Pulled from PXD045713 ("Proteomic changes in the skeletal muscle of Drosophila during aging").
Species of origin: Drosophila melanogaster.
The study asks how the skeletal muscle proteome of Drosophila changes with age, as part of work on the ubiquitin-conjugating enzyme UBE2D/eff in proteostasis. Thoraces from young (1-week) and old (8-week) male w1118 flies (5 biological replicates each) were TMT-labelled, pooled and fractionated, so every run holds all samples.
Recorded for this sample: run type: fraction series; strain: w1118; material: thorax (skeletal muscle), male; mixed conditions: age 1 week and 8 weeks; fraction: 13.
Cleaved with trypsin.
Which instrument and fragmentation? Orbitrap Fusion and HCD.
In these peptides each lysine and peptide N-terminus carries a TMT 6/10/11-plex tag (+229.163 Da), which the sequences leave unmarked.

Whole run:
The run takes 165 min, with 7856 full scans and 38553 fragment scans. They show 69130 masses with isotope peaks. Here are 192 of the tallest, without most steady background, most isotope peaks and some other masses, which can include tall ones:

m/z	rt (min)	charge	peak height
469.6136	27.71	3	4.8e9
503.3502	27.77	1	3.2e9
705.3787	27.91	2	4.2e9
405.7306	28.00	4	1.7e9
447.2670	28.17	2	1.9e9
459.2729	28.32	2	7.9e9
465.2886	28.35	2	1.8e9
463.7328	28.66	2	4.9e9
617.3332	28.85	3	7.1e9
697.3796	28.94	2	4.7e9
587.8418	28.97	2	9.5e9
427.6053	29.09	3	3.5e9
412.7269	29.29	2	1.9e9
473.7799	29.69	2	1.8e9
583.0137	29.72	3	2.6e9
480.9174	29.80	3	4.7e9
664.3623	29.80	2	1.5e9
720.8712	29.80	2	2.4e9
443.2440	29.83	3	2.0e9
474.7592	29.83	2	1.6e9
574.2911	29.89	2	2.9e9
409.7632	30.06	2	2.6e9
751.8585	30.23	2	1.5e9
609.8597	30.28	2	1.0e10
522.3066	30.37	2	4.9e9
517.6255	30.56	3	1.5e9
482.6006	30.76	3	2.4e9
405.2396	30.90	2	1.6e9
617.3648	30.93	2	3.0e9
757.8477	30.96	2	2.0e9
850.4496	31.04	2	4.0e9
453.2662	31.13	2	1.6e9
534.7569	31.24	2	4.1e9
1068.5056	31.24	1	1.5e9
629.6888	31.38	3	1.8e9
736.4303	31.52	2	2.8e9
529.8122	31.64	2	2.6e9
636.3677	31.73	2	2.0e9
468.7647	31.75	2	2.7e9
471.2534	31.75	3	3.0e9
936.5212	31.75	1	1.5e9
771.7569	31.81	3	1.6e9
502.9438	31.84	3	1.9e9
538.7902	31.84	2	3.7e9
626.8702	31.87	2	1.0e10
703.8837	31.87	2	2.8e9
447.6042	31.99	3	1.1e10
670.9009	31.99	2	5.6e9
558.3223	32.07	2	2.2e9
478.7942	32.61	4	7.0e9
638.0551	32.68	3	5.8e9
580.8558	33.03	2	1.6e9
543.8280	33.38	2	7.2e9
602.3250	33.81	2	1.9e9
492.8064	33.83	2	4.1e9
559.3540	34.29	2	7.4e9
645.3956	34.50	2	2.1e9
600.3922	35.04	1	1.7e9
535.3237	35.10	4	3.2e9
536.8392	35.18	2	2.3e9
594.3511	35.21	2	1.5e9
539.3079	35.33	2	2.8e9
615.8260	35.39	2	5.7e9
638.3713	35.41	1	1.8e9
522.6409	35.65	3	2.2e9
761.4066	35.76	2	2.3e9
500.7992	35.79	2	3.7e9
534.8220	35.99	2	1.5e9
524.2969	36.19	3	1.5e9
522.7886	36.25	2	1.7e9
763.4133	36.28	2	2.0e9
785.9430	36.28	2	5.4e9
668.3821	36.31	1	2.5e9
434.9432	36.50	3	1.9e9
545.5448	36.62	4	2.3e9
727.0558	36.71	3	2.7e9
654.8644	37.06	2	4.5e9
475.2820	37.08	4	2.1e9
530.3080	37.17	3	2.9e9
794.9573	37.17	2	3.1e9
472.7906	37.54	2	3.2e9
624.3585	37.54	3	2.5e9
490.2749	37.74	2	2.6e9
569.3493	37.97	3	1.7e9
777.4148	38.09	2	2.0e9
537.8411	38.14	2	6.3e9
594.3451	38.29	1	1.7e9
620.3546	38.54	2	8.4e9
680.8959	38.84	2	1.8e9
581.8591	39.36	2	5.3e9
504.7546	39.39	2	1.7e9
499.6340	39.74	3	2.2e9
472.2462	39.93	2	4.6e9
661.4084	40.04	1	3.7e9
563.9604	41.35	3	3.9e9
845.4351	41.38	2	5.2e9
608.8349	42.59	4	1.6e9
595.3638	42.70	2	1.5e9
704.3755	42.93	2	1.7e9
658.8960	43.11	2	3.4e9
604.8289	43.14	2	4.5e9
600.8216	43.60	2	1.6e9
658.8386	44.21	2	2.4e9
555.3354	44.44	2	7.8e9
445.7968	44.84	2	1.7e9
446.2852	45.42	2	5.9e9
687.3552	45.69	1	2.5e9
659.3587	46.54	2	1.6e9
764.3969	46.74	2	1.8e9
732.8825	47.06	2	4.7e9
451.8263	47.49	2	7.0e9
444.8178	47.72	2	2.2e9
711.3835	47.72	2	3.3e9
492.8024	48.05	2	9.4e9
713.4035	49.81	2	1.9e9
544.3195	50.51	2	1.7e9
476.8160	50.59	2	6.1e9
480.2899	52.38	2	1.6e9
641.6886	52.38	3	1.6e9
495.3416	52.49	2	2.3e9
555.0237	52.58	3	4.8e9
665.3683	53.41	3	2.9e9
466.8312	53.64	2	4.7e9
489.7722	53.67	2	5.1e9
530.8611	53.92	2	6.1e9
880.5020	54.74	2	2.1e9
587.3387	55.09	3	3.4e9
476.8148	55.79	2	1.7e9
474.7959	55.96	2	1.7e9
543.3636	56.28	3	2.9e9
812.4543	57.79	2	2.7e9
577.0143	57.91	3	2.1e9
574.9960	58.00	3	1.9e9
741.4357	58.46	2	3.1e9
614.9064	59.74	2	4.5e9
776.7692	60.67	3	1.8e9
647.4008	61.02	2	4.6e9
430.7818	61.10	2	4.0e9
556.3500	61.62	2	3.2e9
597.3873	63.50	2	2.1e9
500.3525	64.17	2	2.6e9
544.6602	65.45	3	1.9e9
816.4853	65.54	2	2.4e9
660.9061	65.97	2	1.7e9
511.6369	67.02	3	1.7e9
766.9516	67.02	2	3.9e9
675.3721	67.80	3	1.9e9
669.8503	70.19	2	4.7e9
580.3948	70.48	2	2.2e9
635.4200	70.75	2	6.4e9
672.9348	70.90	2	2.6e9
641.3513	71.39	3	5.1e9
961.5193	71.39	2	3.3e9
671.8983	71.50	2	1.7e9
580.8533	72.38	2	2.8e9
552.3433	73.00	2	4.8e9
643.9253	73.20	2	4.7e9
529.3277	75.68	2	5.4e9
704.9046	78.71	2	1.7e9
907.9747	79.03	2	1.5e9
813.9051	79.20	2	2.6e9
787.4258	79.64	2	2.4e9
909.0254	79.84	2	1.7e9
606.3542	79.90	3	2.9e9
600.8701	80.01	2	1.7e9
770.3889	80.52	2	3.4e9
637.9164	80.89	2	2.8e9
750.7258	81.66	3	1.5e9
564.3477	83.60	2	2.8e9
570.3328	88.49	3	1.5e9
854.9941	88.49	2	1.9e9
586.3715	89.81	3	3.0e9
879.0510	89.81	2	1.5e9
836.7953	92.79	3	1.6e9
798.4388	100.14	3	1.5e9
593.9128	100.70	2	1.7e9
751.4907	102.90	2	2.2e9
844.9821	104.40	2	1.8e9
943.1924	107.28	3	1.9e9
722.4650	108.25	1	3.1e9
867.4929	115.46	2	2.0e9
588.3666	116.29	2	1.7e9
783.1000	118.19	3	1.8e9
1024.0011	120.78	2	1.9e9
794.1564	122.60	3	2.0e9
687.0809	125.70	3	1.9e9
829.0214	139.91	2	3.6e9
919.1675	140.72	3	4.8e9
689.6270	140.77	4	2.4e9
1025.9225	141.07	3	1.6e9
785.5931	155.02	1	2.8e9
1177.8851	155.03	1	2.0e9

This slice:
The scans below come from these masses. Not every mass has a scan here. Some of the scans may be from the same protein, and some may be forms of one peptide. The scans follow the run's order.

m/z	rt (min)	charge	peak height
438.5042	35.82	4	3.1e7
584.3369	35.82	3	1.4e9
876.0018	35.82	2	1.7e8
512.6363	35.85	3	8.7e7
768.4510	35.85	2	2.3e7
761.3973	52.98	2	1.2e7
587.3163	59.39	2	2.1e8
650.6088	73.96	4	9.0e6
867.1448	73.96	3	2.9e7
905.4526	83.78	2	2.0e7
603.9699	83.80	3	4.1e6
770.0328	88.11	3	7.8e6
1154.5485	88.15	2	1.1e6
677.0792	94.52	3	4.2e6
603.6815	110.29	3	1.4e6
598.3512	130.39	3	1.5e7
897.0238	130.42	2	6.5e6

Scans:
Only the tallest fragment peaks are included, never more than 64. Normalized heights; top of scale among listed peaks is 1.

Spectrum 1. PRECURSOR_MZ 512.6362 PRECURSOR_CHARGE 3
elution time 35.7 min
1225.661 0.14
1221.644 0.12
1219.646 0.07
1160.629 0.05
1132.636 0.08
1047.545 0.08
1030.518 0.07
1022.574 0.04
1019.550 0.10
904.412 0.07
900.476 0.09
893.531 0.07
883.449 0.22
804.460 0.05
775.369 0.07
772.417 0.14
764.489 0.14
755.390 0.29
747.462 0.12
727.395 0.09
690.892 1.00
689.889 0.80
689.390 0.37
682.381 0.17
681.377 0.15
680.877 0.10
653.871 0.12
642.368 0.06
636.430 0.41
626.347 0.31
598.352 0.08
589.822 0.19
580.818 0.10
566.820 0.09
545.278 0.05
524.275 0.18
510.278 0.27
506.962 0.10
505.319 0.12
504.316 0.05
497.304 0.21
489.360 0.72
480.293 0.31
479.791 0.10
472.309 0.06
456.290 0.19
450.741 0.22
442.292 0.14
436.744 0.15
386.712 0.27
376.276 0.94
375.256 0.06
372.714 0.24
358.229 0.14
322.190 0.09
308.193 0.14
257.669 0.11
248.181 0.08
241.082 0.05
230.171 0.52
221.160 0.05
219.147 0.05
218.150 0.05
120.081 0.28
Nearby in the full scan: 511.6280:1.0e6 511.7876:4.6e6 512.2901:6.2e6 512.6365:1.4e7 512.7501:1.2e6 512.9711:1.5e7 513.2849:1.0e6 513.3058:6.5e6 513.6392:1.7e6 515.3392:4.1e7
Best candidate: QREEQFLK [99%]
From: FI19804p1 (CG10550-RB, I0E2K0)
Assignments: 120.081 [immonium F], 230.171 [intact tag], 257.669 [b2++], 322.190 [b3++], 358.229 [b1], 376.276 [y1], 386.712 [b4++], 450.741 [b5++], 489.360 [y2], 497.304 [b2-NH3], 506.962 [parent-NH3+++], 524.275 [b6++], 580.818 [b7++], 626.347 [b3-NH3], 636.430 [y3], 747.462 [y4-NH3], 755.390 [b4-NH3], 764.489 [y4], 772.417 [b4], 883.449 [b5-NH3], 893.531 [y5], 900.476 [b5], 1019.550 [a6], 1022.574 [y6], 1030.518 [b6-NH3], 1047.545 [b6], 1132.636 [a7], 1160.629 [b7]

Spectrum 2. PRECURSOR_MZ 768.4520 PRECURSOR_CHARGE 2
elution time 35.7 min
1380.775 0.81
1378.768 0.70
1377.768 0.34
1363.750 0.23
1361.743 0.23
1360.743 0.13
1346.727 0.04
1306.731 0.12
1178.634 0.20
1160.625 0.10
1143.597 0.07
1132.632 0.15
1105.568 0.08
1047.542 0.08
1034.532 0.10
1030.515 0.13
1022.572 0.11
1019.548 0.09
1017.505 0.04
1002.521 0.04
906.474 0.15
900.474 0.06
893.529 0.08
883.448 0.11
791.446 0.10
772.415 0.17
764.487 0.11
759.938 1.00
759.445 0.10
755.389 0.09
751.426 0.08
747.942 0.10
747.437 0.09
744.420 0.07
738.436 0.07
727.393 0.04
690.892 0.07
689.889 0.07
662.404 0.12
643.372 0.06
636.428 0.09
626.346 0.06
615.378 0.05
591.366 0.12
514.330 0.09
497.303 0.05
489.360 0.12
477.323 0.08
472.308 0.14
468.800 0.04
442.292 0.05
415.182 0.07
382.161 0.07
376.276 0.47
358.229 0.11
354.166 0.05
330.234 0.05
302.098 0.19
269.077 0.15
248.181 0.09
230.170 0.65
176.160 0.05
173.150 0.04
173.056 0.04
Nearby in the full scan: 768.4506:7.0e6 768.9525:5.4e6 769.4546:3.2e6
The same neutral mass as scan 1, at another charge and at about the same time. The peaks in common include that scan's b6, b7, y1, y2, y3, y4, y5 and y6.
Best candidate: QREEQFLK [99%]
From: FI19804p1 (CG10550-RB, I0E2K0)
Assignments: 230.170 [intact tag], 330.234 [a1], 358.229 [b1], 376.276 [y1], 489.360 [y2], 497.303 [b2-NH3], 514.330 [b2], 615.378 [a3], 626.346 [b3-NH3], 636.428 [y3], 643.372 [b3], 744.420 [a4], 755.389 [b4-NH3], 759.445 [parent-H2O++], 759.938 [parent-NH3++], 764.487 [y4], 772.415 [b4], 883.448 [b5-NH3], 893.529 [y5], 900.474 [b5], 1019.548 [a6], 1022.572 [y6], 1030.515 [b6-NH3], 1047.542 [b6], 1132.632 [a7], 1143.597 [b7-NH3], 1160.625 [b7]

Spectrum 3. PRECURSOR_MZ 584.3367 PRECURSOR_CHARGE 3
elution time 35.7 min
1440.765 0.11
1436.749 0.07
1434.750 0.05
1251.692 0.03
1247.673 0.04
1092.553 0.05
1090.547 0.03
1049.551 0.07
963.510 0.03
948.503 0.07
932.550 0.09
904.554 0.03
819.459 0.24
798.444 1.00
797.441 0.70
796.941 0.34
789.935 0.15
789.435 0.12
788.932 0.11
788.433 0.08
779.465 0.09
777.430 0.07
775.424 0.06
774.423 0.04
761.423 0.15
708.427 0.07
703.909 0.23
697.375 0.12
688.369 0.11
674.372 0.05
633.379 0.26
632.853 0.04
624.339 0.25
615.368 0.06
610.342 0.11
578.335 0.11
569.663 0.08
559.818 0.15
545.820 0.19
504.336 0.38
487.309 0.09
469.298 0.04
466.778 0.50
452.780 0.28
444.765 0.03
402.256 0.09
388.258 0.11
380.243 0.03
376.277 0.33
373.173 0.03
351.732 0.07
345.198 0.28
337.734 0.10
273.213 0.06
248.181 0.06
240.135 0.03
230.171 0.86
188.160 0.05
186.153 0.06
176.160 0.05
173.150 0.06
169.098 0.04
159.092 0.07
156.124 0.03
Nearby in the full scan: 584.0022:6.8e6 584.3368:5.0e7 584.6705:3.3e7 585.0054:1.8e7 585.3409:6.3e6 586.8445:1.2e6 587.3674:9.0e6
Best candidate: DKTEWEQK [99%]
From: High mobility group protein Z (HmgZ, Q06943)
Assignments: 159.092 [immonium W], 230.171 [intact tag], 345.198 [b1], 351.732 [b2++], 376.277 [y1], 402.256 [b3++], 466.778 [b4++], 487.309 [y2-NH3], 504.336 [y2], 559.818 [b5++], 578.335 [parent-H2O+++], 615.368 [y3-H2O], 624.339 [b6++], 633.379 [y3], 688.369 [b7++], 703.909 [y7++], 819.459 [y4], 904.554 [a4], 932.550 [b4], 948.503 [y5], 1049.551 [y6], 1247.673 [b6]

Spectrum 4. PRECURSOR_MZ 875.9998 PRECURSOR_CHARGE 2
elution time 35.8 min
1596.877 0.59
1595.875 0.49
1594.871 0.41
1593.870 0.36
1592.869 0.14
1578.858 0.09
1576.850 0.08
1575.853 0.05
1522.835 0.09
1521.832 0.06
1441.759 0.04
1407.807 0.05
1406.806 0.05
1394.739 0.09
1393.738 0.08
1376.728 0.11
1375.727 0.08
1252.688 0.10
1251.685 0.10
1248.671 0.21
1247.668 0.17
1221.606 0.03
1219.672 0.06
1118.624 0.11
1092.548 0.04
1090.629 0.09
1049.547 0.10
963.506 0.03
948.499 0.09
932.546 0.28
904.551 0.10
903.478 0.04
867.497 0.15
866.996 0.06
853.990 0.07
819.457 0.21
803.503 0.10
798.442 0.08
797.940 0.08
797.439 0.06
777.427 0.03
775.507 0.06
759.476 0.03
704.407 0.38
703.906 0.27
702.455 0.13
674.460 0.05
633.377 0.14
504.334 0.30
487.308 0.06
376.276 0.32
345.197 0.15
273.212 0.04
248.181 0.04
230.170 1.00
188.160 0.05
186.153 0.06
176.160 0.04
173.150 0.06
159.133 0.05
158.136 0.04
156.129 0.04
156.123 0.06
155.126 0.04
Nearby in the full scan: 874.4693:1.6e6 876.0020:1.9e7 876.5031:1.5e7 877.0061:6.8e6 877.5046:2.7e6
The same neutral mass as scan 3, in a different charge state and at about the same time. Shared peaks include scan 3's b6, y1, y2, y3, y4, y5, y6 and y7++.
Best candidate: DKTEWEQK [99%]
From: High mobility group protein Z (HmgZ, Q06943)
Assignments: 230.170 [intact tag], 345.197 [b1], 376.276 [y1], 487.308 [y2-NH3], 504.334 [y2], 633.377 [y3], 674.460 [a2], 702.455 [b2], 703.906 [y7++], 704.407 [y7++ M+1], 775.507 [a3], 803.503 [b3], 819.457 [y4], 866.996 [parent-H2O++], 904.551 [a4], 932.546 [b4], 948.499 [y5], 1049.547 [y6], 1090.629 [a5], 1118.624 [b5], 1219.672 [a6], 1247.668 [b6], 1248.671 [b6 M+1], 1375.727 [b7], 1376.728 [b7 M+1], 1406.806 [y7], 1407.807 [y7 M+1]

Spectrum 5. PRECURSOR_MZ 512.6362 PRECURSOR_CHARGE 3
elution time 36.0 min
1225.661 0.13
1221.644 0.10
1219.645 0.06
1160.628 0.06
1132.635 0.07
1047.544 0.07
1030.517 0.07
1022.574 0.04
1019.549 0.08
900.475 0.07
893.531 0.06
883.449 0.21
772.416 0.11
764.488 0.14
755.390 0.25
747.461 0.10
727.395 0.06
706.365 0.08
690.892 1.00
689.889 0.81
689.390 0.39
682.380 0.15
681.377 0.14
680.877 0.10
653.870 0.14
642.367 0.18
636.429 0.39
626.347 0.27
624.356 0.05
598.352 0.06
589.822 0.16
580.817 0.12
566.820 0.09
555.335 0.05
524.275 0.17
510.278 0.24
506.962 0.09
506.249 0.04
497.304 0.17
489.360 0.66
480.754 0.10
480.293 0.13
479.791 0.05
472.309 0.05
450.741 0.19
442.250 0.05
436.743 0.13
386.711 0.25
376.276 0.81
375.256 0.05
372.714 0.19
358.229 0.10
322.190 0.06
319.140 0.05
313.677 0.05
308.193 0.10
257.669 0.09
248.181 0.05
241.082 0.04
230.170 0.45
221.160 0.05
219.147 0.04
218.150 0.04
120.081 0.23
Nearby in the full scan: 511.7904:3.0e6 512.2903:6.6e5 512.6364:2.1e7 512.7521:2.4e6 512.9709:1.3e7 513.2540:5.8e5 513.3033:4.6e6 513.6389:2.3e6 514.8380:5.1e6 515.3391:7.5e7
Same precursor as scan 1 and at about the same time. The peaks in common include that scan's b7, b7++, y1, y2, y3, y4, y5 and y6.
Best candidate: QREEQFLK [99%]
From: FI19804p1 (CG10550-RB, I0E2K0)
Assignments: 120.081 [immonium F], 230.170 [intact tag], 257.669 [b2++], 313.677 [b3-NH3++], 322.190 [b3++], 358.229 [b1], 376.276 [y1], 386.711 [b4++], 450.741 [b5++], 489.360 [y2], 497.304 [b2-NH3], 506.962 [parent-NH3+++], 524.275 [b6++], 580.817 [b7++], 626.347 [b3-NH3], 636.429 [y3], 747.461 [y4-NH3], 755.390 [b4-NH3], 764.488 [y4], 772.416 [b4], 883.449 [b5-NH3], 893.531 [y5], 900.475 [b5], 1019.549 [a6], 1022.574 [y6], 1030.517 [b6-NH3], 1047.544 [b6], 1132.635 [a7], 1160.628 [b7]

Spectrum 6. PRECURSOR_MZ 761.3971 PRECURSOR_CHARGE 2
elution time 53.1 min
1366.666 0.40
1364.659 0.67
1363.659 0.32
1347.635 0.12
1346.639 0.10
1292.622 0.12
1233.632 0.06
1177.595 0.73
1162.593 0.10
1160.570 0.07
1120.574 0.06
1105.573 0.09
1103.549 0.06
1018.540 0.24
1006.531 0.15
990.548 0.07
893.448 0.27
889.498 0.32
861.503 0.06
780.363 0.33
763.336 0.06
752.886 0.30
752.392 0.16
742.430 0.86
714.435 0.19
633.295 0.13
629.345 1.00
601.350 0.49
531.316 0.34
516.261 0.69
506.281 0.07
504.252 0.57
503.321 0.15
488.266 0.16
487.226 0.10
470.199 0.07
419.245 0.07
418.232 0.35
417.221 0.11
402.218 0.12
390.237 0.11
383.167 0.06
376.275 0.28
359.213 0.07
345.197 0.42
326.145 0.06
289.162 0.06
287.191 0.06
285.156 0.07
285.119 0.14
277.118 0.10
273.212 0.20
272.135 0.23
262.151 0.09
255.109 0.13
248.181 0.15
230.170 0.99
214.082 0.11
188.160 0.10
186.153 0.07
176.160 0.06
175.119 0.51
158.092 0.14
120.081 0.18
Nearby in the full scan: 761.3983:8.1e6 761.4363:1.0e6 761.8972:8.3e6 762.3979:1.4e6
Best candidate: DGNLIFESGANR [99%]
From: Cubilin homolog (Cubn, Q9W332)
Assignments: 120.081 [immonium F], 158.092 [y1-NH3], 175.119 [y1], 230.170 [intact tag], 272.135 [y2-NH3], 277.118 [int FE], 285.156 [int GNL], 289.162 [y2], 345.197 [b1], 402.218 [b2], 417.221 [y4], 487.226 [y5-NH3], 488.266 [a3], 504.252 [y5], 516.261 [b3], 601.350 [a4], 629.345 [b4], 633.295 [y6], 714.435 [a5], 742.430 [b5], 752.392 [parent-H2O++], 752.886 [parent-NH3++], 763.336 [y7-NH3], 780.363 [y7], 861.503 [a6], 889.498 [b6], 893.448 [y8], 990.548 [a7], 1006.531 [y9], 1018.540 [b7], 1103.549 [y10-NH3], 1105.573 [b8], 1120.574 [y10], 1160.570 [y11-NH3], 1162.593 [b9], 1177.595 [y11], 1233.632 [b10]

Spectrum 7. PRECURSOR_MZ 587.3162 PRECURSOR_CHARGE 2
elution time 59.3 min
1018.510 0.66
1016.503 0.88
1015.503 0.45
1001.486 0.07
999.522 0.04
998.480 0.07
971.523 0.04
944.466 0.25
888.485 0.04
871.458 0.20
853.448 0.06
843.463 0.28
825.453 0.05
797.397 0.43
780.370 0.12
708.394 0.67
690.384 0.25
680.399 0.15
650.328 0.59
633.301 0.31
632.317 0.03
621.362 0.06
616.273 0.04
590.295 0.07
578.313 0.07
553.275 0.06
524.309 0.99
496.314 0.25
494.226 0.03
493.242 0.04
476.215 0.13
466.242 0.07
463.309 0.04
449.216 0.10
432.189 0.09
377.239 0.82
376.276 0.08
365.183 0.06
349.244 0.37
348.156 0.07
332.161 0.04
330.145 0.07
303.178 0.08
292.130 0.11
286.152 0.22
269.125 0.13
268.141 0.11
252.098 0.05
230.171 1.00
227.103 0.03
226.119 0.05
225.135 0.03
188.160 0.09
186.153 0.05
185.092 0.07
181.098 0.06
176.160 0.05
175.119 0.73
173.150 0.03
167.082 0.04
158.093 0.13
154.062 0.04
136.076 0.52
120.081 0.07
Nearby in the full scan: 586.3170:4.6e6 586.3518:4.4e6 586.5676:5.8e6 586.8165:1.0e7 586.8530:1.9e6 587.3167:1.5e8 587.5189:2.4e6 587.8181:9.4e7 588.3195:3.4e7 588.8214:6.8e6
Best candidate: FFPSYQR [99%]
From: Trans-1,2-dihydrobenzene-1,2-diol dehydrogenase (Dmel\CG3609, Q9VQB4)
Assignments: 120.081 [immonium F], 136.076 [immonium Y], 158.093 [y1-NH3], 167.082 [int PS-H2O], 175.119 [y1], 185.092 [int PS], 230.171 [intact tag], 286.152 [y2-NH3], 292.130 [int YQ], 303.178 [y2], 330.145 [int PSY-H2O], 332.161 [int FPS], 348.156 [int PSY], 349.244 [a1], 377.239 [b1], 449.216 [y3-NH3], 466.242 [y3], 476.215 [int PSYQ], 496.314 [a2], 524.309 [b2], 553.275 [y4], 578.313 [parent-H2O++], 621.362 [b3], 632.317 [y5-H2O], 633.301 [y5-NH3], 650.328 [y5], 680.399 [a4], 690.384 [b4-H2O], 708.394 [b4], 780.370 [y6-NH3], 797.397 [y6], 843.463 [a5], 853.448 [b5-H2O], 871.458 [b5], 971.523 [a6], 999.522 [b6]

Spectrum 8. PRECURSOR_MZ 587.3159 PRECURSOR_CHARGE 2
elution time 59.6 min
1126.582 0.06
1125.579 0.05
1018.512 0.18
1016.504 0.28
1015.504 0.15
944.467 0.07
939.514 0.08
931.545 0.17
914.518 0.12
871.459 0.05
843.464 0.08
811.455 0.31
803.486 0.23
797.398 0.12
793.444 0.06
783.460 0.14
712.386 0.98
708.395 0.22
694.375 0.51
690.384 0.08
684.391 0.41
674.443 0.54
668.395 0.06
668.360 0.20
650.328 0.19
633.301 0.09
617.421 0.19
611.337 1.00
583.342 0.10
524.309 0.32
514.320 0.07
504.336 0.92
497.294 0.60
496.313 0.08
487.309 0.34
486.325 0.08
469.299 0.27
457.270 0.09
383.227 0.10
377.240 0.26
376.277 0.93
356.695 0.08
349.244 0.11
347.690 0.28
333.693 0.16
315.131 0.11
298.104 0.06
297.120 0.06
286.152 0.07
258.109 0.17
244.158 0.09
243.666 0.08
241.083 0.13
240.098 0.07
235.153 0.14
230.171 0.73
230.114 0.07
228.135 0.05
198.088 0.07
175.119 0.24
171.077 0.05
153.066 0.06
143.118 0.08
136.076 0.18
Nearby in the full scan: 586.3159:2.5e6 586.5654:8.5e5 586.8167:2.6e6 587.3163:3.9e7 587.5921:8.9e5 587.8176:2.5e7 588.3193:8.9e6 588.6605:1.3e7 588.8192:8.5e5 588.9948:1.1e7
The same precursor as scan 7 and at about the same time. Recurring here: scan 7's b1, b2, b4, b5, y1, y5 and y6.
Best candidate: FFPSYQR [90%]
From: Trans-1,2-dihydrobenzene-1,2-diol dehydrogenase (Dmel\CG3609, Q9VQB4)
Assignments: 136.076 [immonium Y], 175.119 [y1], 230.171 [intact tag], 286.152 [y2-NH3], 349.244 [a1], 377.240 [b1], 496.313 [a2], 524.309 [b2], 633.301 [y5-NH3], 650.328 [y5], 690.384 [b4-H2O], 708.395 [b4], 797.398 [y6], 843.464 [a5], 871.459 [b5]

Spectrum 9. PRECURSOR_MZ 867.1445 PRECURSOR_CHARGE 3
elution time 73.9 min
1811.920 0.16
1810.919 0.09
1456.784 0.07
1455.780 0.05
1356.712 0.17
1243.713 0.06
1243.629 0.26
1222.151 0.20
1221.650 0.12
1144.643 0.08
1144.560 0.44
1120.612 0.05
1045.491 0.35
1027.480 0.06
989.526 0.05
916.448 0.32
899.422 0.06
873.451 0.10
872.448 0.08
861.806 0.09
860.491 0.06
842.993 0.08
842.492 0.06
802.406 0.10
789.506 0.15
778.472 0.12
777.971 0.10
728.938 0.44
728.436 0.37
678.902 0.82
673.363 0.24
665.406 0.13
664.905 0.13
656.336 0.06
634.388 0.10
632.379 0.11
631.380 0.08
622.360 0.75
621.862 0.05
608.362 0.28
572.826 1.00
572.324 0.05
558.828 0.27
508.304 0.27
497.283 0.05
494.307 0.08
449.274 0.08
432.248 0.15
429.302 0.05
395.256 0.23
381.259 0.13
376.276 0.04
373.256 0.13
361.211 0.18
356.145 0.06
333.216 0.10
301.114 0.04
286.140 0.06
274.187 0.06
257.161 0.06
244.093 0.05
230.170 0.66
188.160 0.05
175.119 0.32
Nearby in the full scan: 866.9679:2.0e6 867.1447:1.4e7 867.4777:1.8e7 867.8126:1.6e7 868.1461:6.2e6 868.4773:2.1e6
Best candidate: MAKPEEVLVVENENGEVVR [99%]
From: Exportin-1 (emb, Q9TVM2)
Assignments: 175.119 [y1], 230.170 [intact tag], 244.093 [int EN], 257.161 [y2-NH3], 274.187 [y2], 286.140 [int GEV], 301.114 [int ENG], 333.216 [a1], 356.145 [int PEE], 361.211 [b1], 373.256 [y3], 395.256 [b3++], 429.302 [int AK], 432.248 [b2], 508.304 [b5++], 572.826 [b6++], 622.360 [b7++], 656.336 [y6-NH3], 673.363 [y6], 678.902 [b8++], 728.436 [b9++], 728.938 [b9++ M+1], 777.971 [b10++], 778.472 [b10++ M+1], 789.506 [b3], 802.406 [y7], 842.492 [b11++], 842.993 [b11++ M+1], 899.422 [y8-NH3], 916.448 [y8], 1027.480 [y9-H2O], 1045.491 [y9], 1144.560 [y10], 1144.643 [b6], 1243.629 [y11], 1243.713 [b7], 1356.712 [y12], 1455.780 [y13], 1456.784 [y13 M+1], 1810.919 [y16], 1811.920 [y16 M+1]

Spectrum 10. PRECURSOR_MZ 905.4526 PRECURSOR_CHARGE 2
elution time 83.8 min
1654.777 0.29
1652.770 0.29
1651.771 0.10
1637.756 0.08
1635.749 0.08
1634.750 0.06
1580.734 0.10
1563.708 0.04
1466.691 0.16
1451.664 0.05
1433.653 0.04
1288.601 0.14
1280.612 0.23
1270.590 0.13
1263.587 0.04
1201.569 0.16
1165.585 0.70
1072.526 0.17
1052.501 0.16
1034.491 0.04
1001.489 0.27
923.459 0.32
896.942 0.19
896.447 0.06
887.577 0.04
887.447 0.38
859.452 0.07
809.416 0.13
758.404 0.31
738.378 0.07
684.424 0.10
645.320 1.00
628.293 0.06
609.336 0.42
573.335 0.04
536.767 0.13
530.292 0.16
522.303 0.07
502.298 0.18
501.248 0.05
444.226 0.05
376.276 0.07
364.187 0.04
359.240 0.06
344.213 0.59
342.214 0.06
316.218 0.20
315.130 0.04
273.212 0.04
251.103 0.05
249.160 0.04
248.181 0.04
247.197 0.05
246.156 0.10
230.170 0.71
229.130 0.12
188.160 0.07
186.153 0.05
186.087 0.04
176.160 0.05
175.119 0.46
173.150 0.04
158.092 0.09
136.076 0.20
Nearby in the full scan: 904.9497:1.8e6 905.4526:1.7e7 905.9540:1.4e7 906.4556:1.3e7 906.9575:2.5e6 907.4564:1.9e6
Best candidate: NWDLENAESYIAR [99%]
From: FI19804p1 (CG10550-RB, I0E2K0)
Assignments: 136.076 [immonium Y], 158.092 [y1-NH3], 175.119 [y1], 186.087 [int NA], 229.130 [y2-NH3], 230.170 [intact tag], 246.156 [y2], 251.103 [int SY], 315.130 [int ENA], 316.218 [a1], 342.214 [y3-NH3], 344.213 [b1], 359.240 [y3], 364.187 [int SYI], 502.298 [a2], 522.303 [y4], 530.292 [b2], 609.336 [y5], 628.293 [b3-NH3], 645.320 [b3], 738.378 [y6], 758.404 [b4], 809.416 [y7], 859.452 [a5], 887.447 [b5], 896.447 [parent-H2O++], 896.942 [parent-NH3++], 923.459 [y8], 1001.489 [b6], 1034.491 [y9-H2O], 1052.501 [y9], 1072.526 [b7], 1165.585 [y10], 1201.569 [b8], 1263.587 [y11-NH3], 1270.590 [b9-H2O], 1280.612 [y11], 1288.601 [b9], 1433.653 [b10-H2O], 1451.664 [b10], 1466.691 [y12]

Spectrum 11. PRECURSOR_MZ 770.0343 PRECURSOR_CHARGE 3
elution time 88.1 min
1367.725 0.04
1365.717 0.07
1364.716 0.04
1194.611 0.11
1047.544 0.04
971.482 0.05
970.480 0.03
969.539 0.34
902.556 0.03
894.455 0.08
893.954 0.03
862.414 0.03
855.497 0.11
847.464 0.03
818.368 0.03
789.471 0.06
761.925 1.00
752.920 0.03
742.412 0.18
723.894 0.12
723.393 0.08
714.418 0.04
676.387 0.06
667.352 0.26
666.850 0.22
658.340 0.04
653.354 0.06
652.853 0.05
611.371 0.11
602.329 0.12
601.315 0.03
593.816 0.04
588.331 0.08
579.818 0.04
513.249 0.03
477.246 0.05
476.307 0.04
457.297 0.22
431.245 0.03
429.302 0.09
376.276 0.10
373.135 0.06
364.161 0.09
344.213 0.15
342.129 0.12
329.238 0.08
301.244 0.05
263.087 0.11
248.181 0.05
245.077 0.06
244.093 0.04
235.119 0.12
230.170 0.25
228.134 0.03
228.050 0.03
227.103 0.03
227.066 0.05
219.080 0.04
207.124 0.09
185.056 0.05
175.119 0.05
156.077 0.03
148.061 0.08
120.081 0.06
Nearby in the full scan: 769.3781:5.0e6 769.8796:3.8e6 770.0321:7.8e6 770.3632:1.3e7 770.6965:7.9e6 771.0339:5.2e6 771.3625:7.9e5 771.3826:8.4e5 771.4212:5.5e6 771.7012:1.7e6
Best candidate: NIPGMLNPHELPEDMQDE [99%]
From: Exportin-1 (emb, Q9TVM2)
Assignments: 148.061 [y1], 230.170 [intact tag], 245.077 [y2-H2O], 263.087 [y2], 342.129 [int PED], 344.213 [b1], 364.161 [int PHE], 373.135 [y3-H2O], 429.302 [a2], 457.297 [b2], 477.246 [int PHEL], 513.249 [int PGMLN], 593.816 [b9-NH3++], 602.329 [b9++], 611.371 [b4], 658.340 [b10-NH3++], 666.850 [b10++], 667.352 [b10++ M+1], 714.418 [a5], 723.393 [b11++], 723.894 [b11++ M+1], 742.412 [b5], 855.497 [b6], 893.954 [b14++], 969.539 [b7]

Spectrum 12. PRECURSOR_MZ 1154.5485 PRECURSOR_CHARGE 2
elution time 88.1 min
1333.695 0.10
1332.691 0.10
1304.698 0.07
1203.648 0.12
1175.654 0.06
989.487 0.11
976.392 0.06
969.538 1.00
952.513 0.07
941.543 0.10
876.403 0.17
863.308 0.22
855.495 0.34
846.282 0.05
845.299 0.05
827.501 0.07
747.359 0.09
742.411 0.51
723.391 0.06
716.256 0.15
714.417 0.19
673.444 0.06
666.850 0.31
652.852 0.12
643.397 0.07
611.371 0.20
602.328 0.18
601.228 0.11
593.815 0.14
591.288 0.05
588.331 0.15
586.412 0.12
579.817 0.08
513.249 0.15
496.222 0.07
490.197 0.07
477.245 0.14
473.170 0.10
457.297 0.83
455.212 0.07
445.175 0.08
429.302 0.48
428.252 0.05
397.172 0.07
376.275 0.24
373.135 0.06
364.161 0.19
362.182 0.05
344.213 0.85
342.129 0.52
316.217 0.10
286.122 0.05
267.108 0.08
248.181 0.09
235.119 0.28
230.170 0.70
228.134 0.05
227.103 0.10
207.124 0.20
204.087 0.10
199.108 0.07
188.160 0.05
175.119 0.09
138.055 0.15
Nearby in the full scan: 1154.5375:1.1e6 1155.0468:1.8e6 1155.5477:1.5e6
Same neutral mass as scan 11, at another charge and at about the same time. The peaks in common include that scan's b2, b4, b5, b6, b7, b9++, b10++ and b11++.
Best candidate: NIPGMLNPHELPEDMQDE [99%]
From: Exportin-1 (emb, Q9TVM2)
Assignments: 199.108 [int PE-CO], 207.124 [int PH-CO], 227.103 [int PE], 228.134 [int LN], 230.170 [intact tag], 235.119 [int PH], 267.108 [int HE], 286.122 [int PGM], 316.217 [a1], 342.129 [int PED], 344.213 [b1], 364.161 [int PHE], 373.135 [y3-H2O], 429.302 [a2], 455.212 [int LPED], 457.297 [b2], 473.170 [int PEDM], 477.245 [int PHEL], 513.249 [int PGMLN], 593.815 [b9-NH3++], 601.228 [int PEDMQ], 602.328 [b9++], 611.371 [b4], 666.850 [b10++], 714.417 [a5], 716.256 [int PEDMQD], 723.391 [b11++], 742.411 [b5], 827.501 [a6], 845.299 [y7-H2O], 846.282 [y7-NH3], 855.495 [b6], 863.308 [y7], 941.543 [a7], 952.513 [b7-NH3], 969.538 [b7], 976.392 [y8], 1175.654 [a9], 1203.648 [b9], 1304.698 [a10], 1332.691 [b10], 1333.695 [b10 M+1]

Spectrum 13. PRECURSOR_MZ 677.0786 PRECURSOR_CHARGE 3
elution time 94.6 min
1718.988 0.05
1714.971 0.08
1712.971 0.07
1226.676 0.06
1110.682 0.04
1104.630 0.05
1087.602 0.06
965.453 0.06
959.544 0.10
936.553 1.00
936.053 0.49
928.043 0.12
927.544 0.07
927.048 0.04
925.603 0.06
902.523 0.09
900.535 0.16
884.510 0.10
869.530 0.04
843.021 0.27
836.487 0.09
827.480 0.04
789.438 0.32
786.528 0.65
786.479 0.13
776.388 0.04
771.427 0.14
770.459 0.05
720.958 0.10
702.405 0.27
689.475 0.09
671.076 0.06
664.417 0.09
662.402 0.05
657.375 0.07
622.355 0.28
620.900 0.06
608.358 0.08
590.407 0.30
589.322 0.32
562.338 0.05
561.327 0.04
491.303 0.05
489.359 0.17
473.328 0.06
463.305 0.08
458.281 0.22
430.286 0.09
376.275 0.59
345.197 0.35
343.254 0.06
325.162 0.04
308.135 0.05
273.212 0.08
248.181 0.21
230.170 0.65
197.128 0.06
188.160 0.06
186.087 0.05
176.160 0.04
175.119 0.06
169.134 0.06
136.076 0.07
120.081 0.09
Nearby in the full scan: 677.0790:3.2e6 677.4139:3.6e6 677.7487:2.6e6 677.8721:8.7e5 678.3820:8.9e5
Best candidate: DLMLSLGQRPVTLK [99%]
From: Beta hydroxy acid dehydrogenase 2 (Had2, Q5U1B0)
Assignments: 169.134 [int PV-CO], 186.087 [int GQ], 197.128 [int PV], 230.170 [intact tag], 345.197 [b1], 376.275 [y1], 430.286 [a2], 458.281 [b2], 463.305 [y6-NH3++], 489.359 [y2], 561.327 [a3], 589.322 [b3], 590.407 [y3], 620.900 [y9++], 622.355 [b9++], 664.417 [y10++], 671.076 [parent-H2O+++], 689.475 [y4], 702.405 [b4], 720.958 [y11++], 771.427 [b5-H2O], 786.479 [y12++], 786.528 [y5], 789.438 [b5], 827.480 [b13++], 843.021 [y13++], 884.510 [b6-H2O], 902.523 [b6], 925.603 [y6-NH3], 959.544 [b7], 1087.602 [b8], 1110.682 [y8-NH3], 1226.676 [b9-NH3]

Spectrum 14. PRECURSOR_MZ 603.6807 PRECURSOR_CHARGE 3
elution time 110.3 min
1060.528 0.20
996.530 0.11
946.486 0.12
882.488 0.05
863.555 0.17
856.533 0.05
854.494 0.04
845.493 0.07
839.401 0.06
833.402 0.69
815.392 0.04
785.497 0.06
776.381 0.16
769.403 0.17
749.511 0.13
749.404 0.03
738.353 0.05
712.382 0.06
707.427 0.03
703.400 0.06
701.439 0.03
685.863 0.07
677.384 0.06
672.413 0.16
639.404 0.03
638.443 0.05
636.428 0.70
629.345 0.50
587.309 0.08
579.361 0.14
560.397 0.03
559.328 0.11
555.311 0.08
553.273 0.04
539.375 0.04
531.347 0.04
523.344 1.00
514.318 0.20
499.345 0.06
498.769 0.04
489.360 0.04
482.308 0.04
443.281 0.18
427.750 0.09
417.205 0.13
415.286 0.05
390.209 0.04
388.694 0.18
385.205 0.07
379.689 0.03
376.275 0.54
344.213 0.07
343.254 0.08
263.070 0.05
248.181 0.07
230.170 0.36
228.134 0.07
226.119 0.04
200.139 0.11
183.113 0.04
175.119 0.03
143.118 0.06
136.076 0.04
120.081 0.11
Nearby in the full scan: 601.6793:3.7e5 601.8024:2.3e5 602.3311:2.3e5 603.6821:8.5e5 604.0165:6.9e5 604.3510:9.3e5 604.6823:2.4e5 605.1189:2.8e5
Best candidate: NVADM(+15.99)GLNILFK [99%]
From: Exportin-1 (emb, Q9TVM2)
Assignments: 120.081 [immonium F], 200.139 [int LN-CO], 228.134 [int LN], 230.170 [intact tag], 263.070 [int DM(+15.99)], 344.213 [b1], 376.275 [y1], 415.286 [a2], 443.281 [b2], 514.318 [b3], 523.344 [y2], 629.345 [b4], 636.428 [y3], 712.382 [b5-CH4SO], 749.511 [y4], 769.403 [b6-CH4SO], 776.381 [b5], 815.392 [b6-H2O], 833.402 [b6], 863.555 [y5], 882.488 [b7-CH4SO], 946.486 [b7], 996.530 [b8-CH4SO], 1060.528 [b8]

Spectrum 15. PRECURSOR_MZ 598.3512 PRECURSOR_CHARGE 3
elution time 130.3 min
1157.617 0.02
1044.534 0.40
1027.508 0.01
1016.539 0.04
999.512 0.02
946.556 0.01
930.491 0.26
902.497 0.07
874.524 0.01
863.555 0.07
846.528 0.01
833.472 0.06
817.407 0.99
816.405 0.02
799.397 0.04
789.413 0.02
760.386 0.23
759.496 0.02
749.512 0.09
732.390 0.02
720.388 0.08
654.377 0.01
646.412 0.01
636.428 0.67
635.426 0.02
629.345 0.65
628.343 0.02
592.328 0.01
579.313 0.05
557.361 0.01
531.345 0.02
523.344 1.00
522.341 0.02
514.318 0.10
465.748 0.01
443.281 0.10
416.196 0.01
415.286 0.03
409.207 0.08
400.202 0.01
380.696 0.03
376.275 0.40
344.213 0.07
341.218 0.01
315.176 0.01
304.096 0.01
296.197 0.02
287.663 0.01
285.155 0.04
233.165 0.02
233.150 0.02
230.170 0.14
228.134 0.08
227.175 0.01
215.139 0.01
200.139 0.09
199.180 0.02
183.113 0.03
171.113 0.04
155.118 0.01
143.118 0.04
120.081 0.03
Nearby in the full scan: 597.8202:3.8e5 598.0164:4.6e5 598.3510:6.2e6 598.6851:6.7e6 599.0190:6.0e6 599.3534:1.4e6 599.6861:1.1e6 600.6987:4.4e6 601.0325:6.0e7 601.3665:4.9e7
Compared with scan 14, this peptide measures about 15.99 Da lighter. The peaks in common include that scan's b2, b3, b4, y1, y2, y3, y4 and y5. Shifted by that mass: that scan's b5 to 760.386, b6 to 817.407, b7 to 930.491, b8 to 1044.534.
Best candidate: NVADMGLNILFK [99%]
From: Exportin-1 (emb, Q9TVM2)
Assignments: 120.081 [immonium F], 143.118 [int VA-CO], 171.113 [int VA], 199.180 [int IL-CO], 200.139 [int LN-CO], 227.175 [int IL], 228.134 [int LN], 230.170 [intact tag], 285.155 [int GLN], 304.096 [int DMG], 341.218 [int LNI], 344.213 [b1], 376.275 [y1], 415.286 [a2], 416.196 [int MGLN], 443.281 [b2], 514.318 [b3], 523.344 [y2], 629.345 [b4], 636.428 [y3], 732.390 [a5], 749.512 [y4], 760.386 [b5], 789.413 [a6], 799.397 [b6-H2O], 817.407 [b6], 846.528 [y5-NH3], 863.555 [y5], 902.497 [a7], 930.491 [b7], 1016.539 [a8], 1027.508 [b8-NH3], 1044.534 [b8], 1157.617 [b9]

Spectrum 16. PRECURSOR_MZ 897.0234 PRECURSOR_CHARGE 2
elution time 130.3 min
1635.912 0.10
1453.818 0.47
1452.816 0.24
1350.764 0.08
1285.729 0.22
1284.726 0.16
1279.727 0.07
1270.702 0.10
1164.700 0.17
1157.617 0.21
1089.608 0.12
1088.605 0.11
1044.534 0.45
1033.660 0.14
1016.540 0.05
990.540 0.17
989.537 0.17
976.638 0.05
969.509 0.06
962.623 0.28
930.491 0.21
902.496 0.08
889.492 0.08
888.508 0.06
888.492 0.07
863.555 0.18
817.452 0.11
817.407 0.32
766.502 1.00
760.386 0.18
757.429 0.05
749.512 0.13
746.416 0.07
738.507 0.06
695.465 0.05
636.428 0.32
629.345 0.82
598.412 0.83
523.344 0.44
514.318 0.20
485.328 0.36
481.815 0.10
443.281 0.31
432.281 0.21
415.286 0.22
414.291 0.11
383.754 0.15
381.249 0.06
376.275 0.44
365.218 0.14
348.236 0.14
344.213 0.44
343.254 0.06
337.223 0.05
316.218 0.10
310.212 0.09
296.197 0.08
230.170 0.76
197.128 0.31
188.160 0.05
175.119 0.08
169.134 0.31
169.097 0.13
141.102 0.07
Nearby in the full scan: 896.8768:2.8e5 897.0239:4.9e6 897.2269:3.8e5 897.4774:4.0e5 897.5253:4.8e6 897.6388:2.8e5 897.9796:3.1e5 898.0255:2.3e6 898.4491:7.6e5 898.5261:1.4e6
The same neutral mass as scan 15, at another charge and at about the same time. The peaks in common include that scan's b7, b8, b9, y1, y2, y3, y4 and y5.
Best candidate: NVADMGLNILFK [99%]
From: Exportin-1 (emb, Q9TVM2)
Assignments: 230.170 [intact tag], 316.218 [a1], 344.213 [b1], 376.275 [y1], 415.286 [a2], 443.281 [b2], 514.318 [b3], 523.344 [y2], 629.345 [b4], 636.428 [y3], 749.512 [y4], 760.386 [b5], 817.407 [b6], 863.555 [y5], 888.508 [parent-NH3++], 902.496 [a7], 930.491 [b7], 976.638 [y6], 1016.540 [a8], 1033.660 [y7], 1044.534 [b8], 1157.617 [b9], 1164.700 [y8], 1270.702 [b10], 1279.727 [y9], 1350.764 [y10]

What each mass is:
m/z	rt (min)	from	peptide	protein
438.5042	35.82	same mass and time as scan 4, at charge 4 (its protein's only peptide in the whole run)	DKTEWEQK	HmgZ (rests on one peptide)
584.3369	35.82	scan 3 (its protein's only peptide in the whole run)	DKTEWEQK	HmgZ (rests on one peptide)
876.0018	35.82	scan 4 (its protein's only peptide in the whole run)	DKTEWEQK	HmgZ (rests on one peptide)
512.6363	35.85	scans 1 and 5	QREEQFLK	FI19804p1 (I0E2K0)
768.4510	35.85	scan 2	QREEQFLK	FI19804p1 (I0E2K0)
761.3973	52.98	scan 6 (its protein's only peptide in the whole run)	DGNLIFESGANR	Cubn (rests on one peptide)
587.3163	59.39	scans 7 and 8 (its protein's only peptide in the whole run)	FFPSYQR	Trans-1,2-dihydrobenzene-1,2-diol dehydrogenase (Q9VQB4) (rests on one peptide)
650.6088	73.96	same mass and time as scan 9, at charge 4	MAKPEEVLVVENENGEVVR	emb
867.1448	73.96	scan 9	MAKPEEVLVVENENGEVVR	emb
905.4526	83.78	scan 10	NWDLENAESYIAR	FI19804p1 (I0E2K0)
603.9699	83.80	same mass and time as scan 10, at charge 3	NWDLENAESYIAR	FI19804p1 (I0E2K0)
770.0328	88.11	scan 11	NIPGMLNPHELPEDMQDE	emb
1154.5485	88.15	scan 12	NIPGMLNPHELPEDMQDE	emb
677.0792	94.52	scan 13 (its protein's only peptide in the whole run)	DLMLSLGQRPVTLK	Had2 (rests on one peptide)
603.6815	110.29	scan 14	NVADM(+15.99)GLNILFK	emb
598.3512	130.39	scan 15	NVADMGLNILFK	emb
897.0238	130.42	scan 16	NVADMGLNILFK	emb

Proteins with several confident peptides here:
- Scans 1, 2, 5 and 10: 2 peptides of FI19804p1 (CG10550-RB, I0E2K0). These scans cover residues 237-244 and 248-260 of its 447 residues.
- Scans 9, 11, 12, 14, 15 and 16: 3 peptides of Exportin-1 (emb, Q9TVM2). These scans cover residues 416-434, 881-892 and 1046-1063 of its 1063 residues.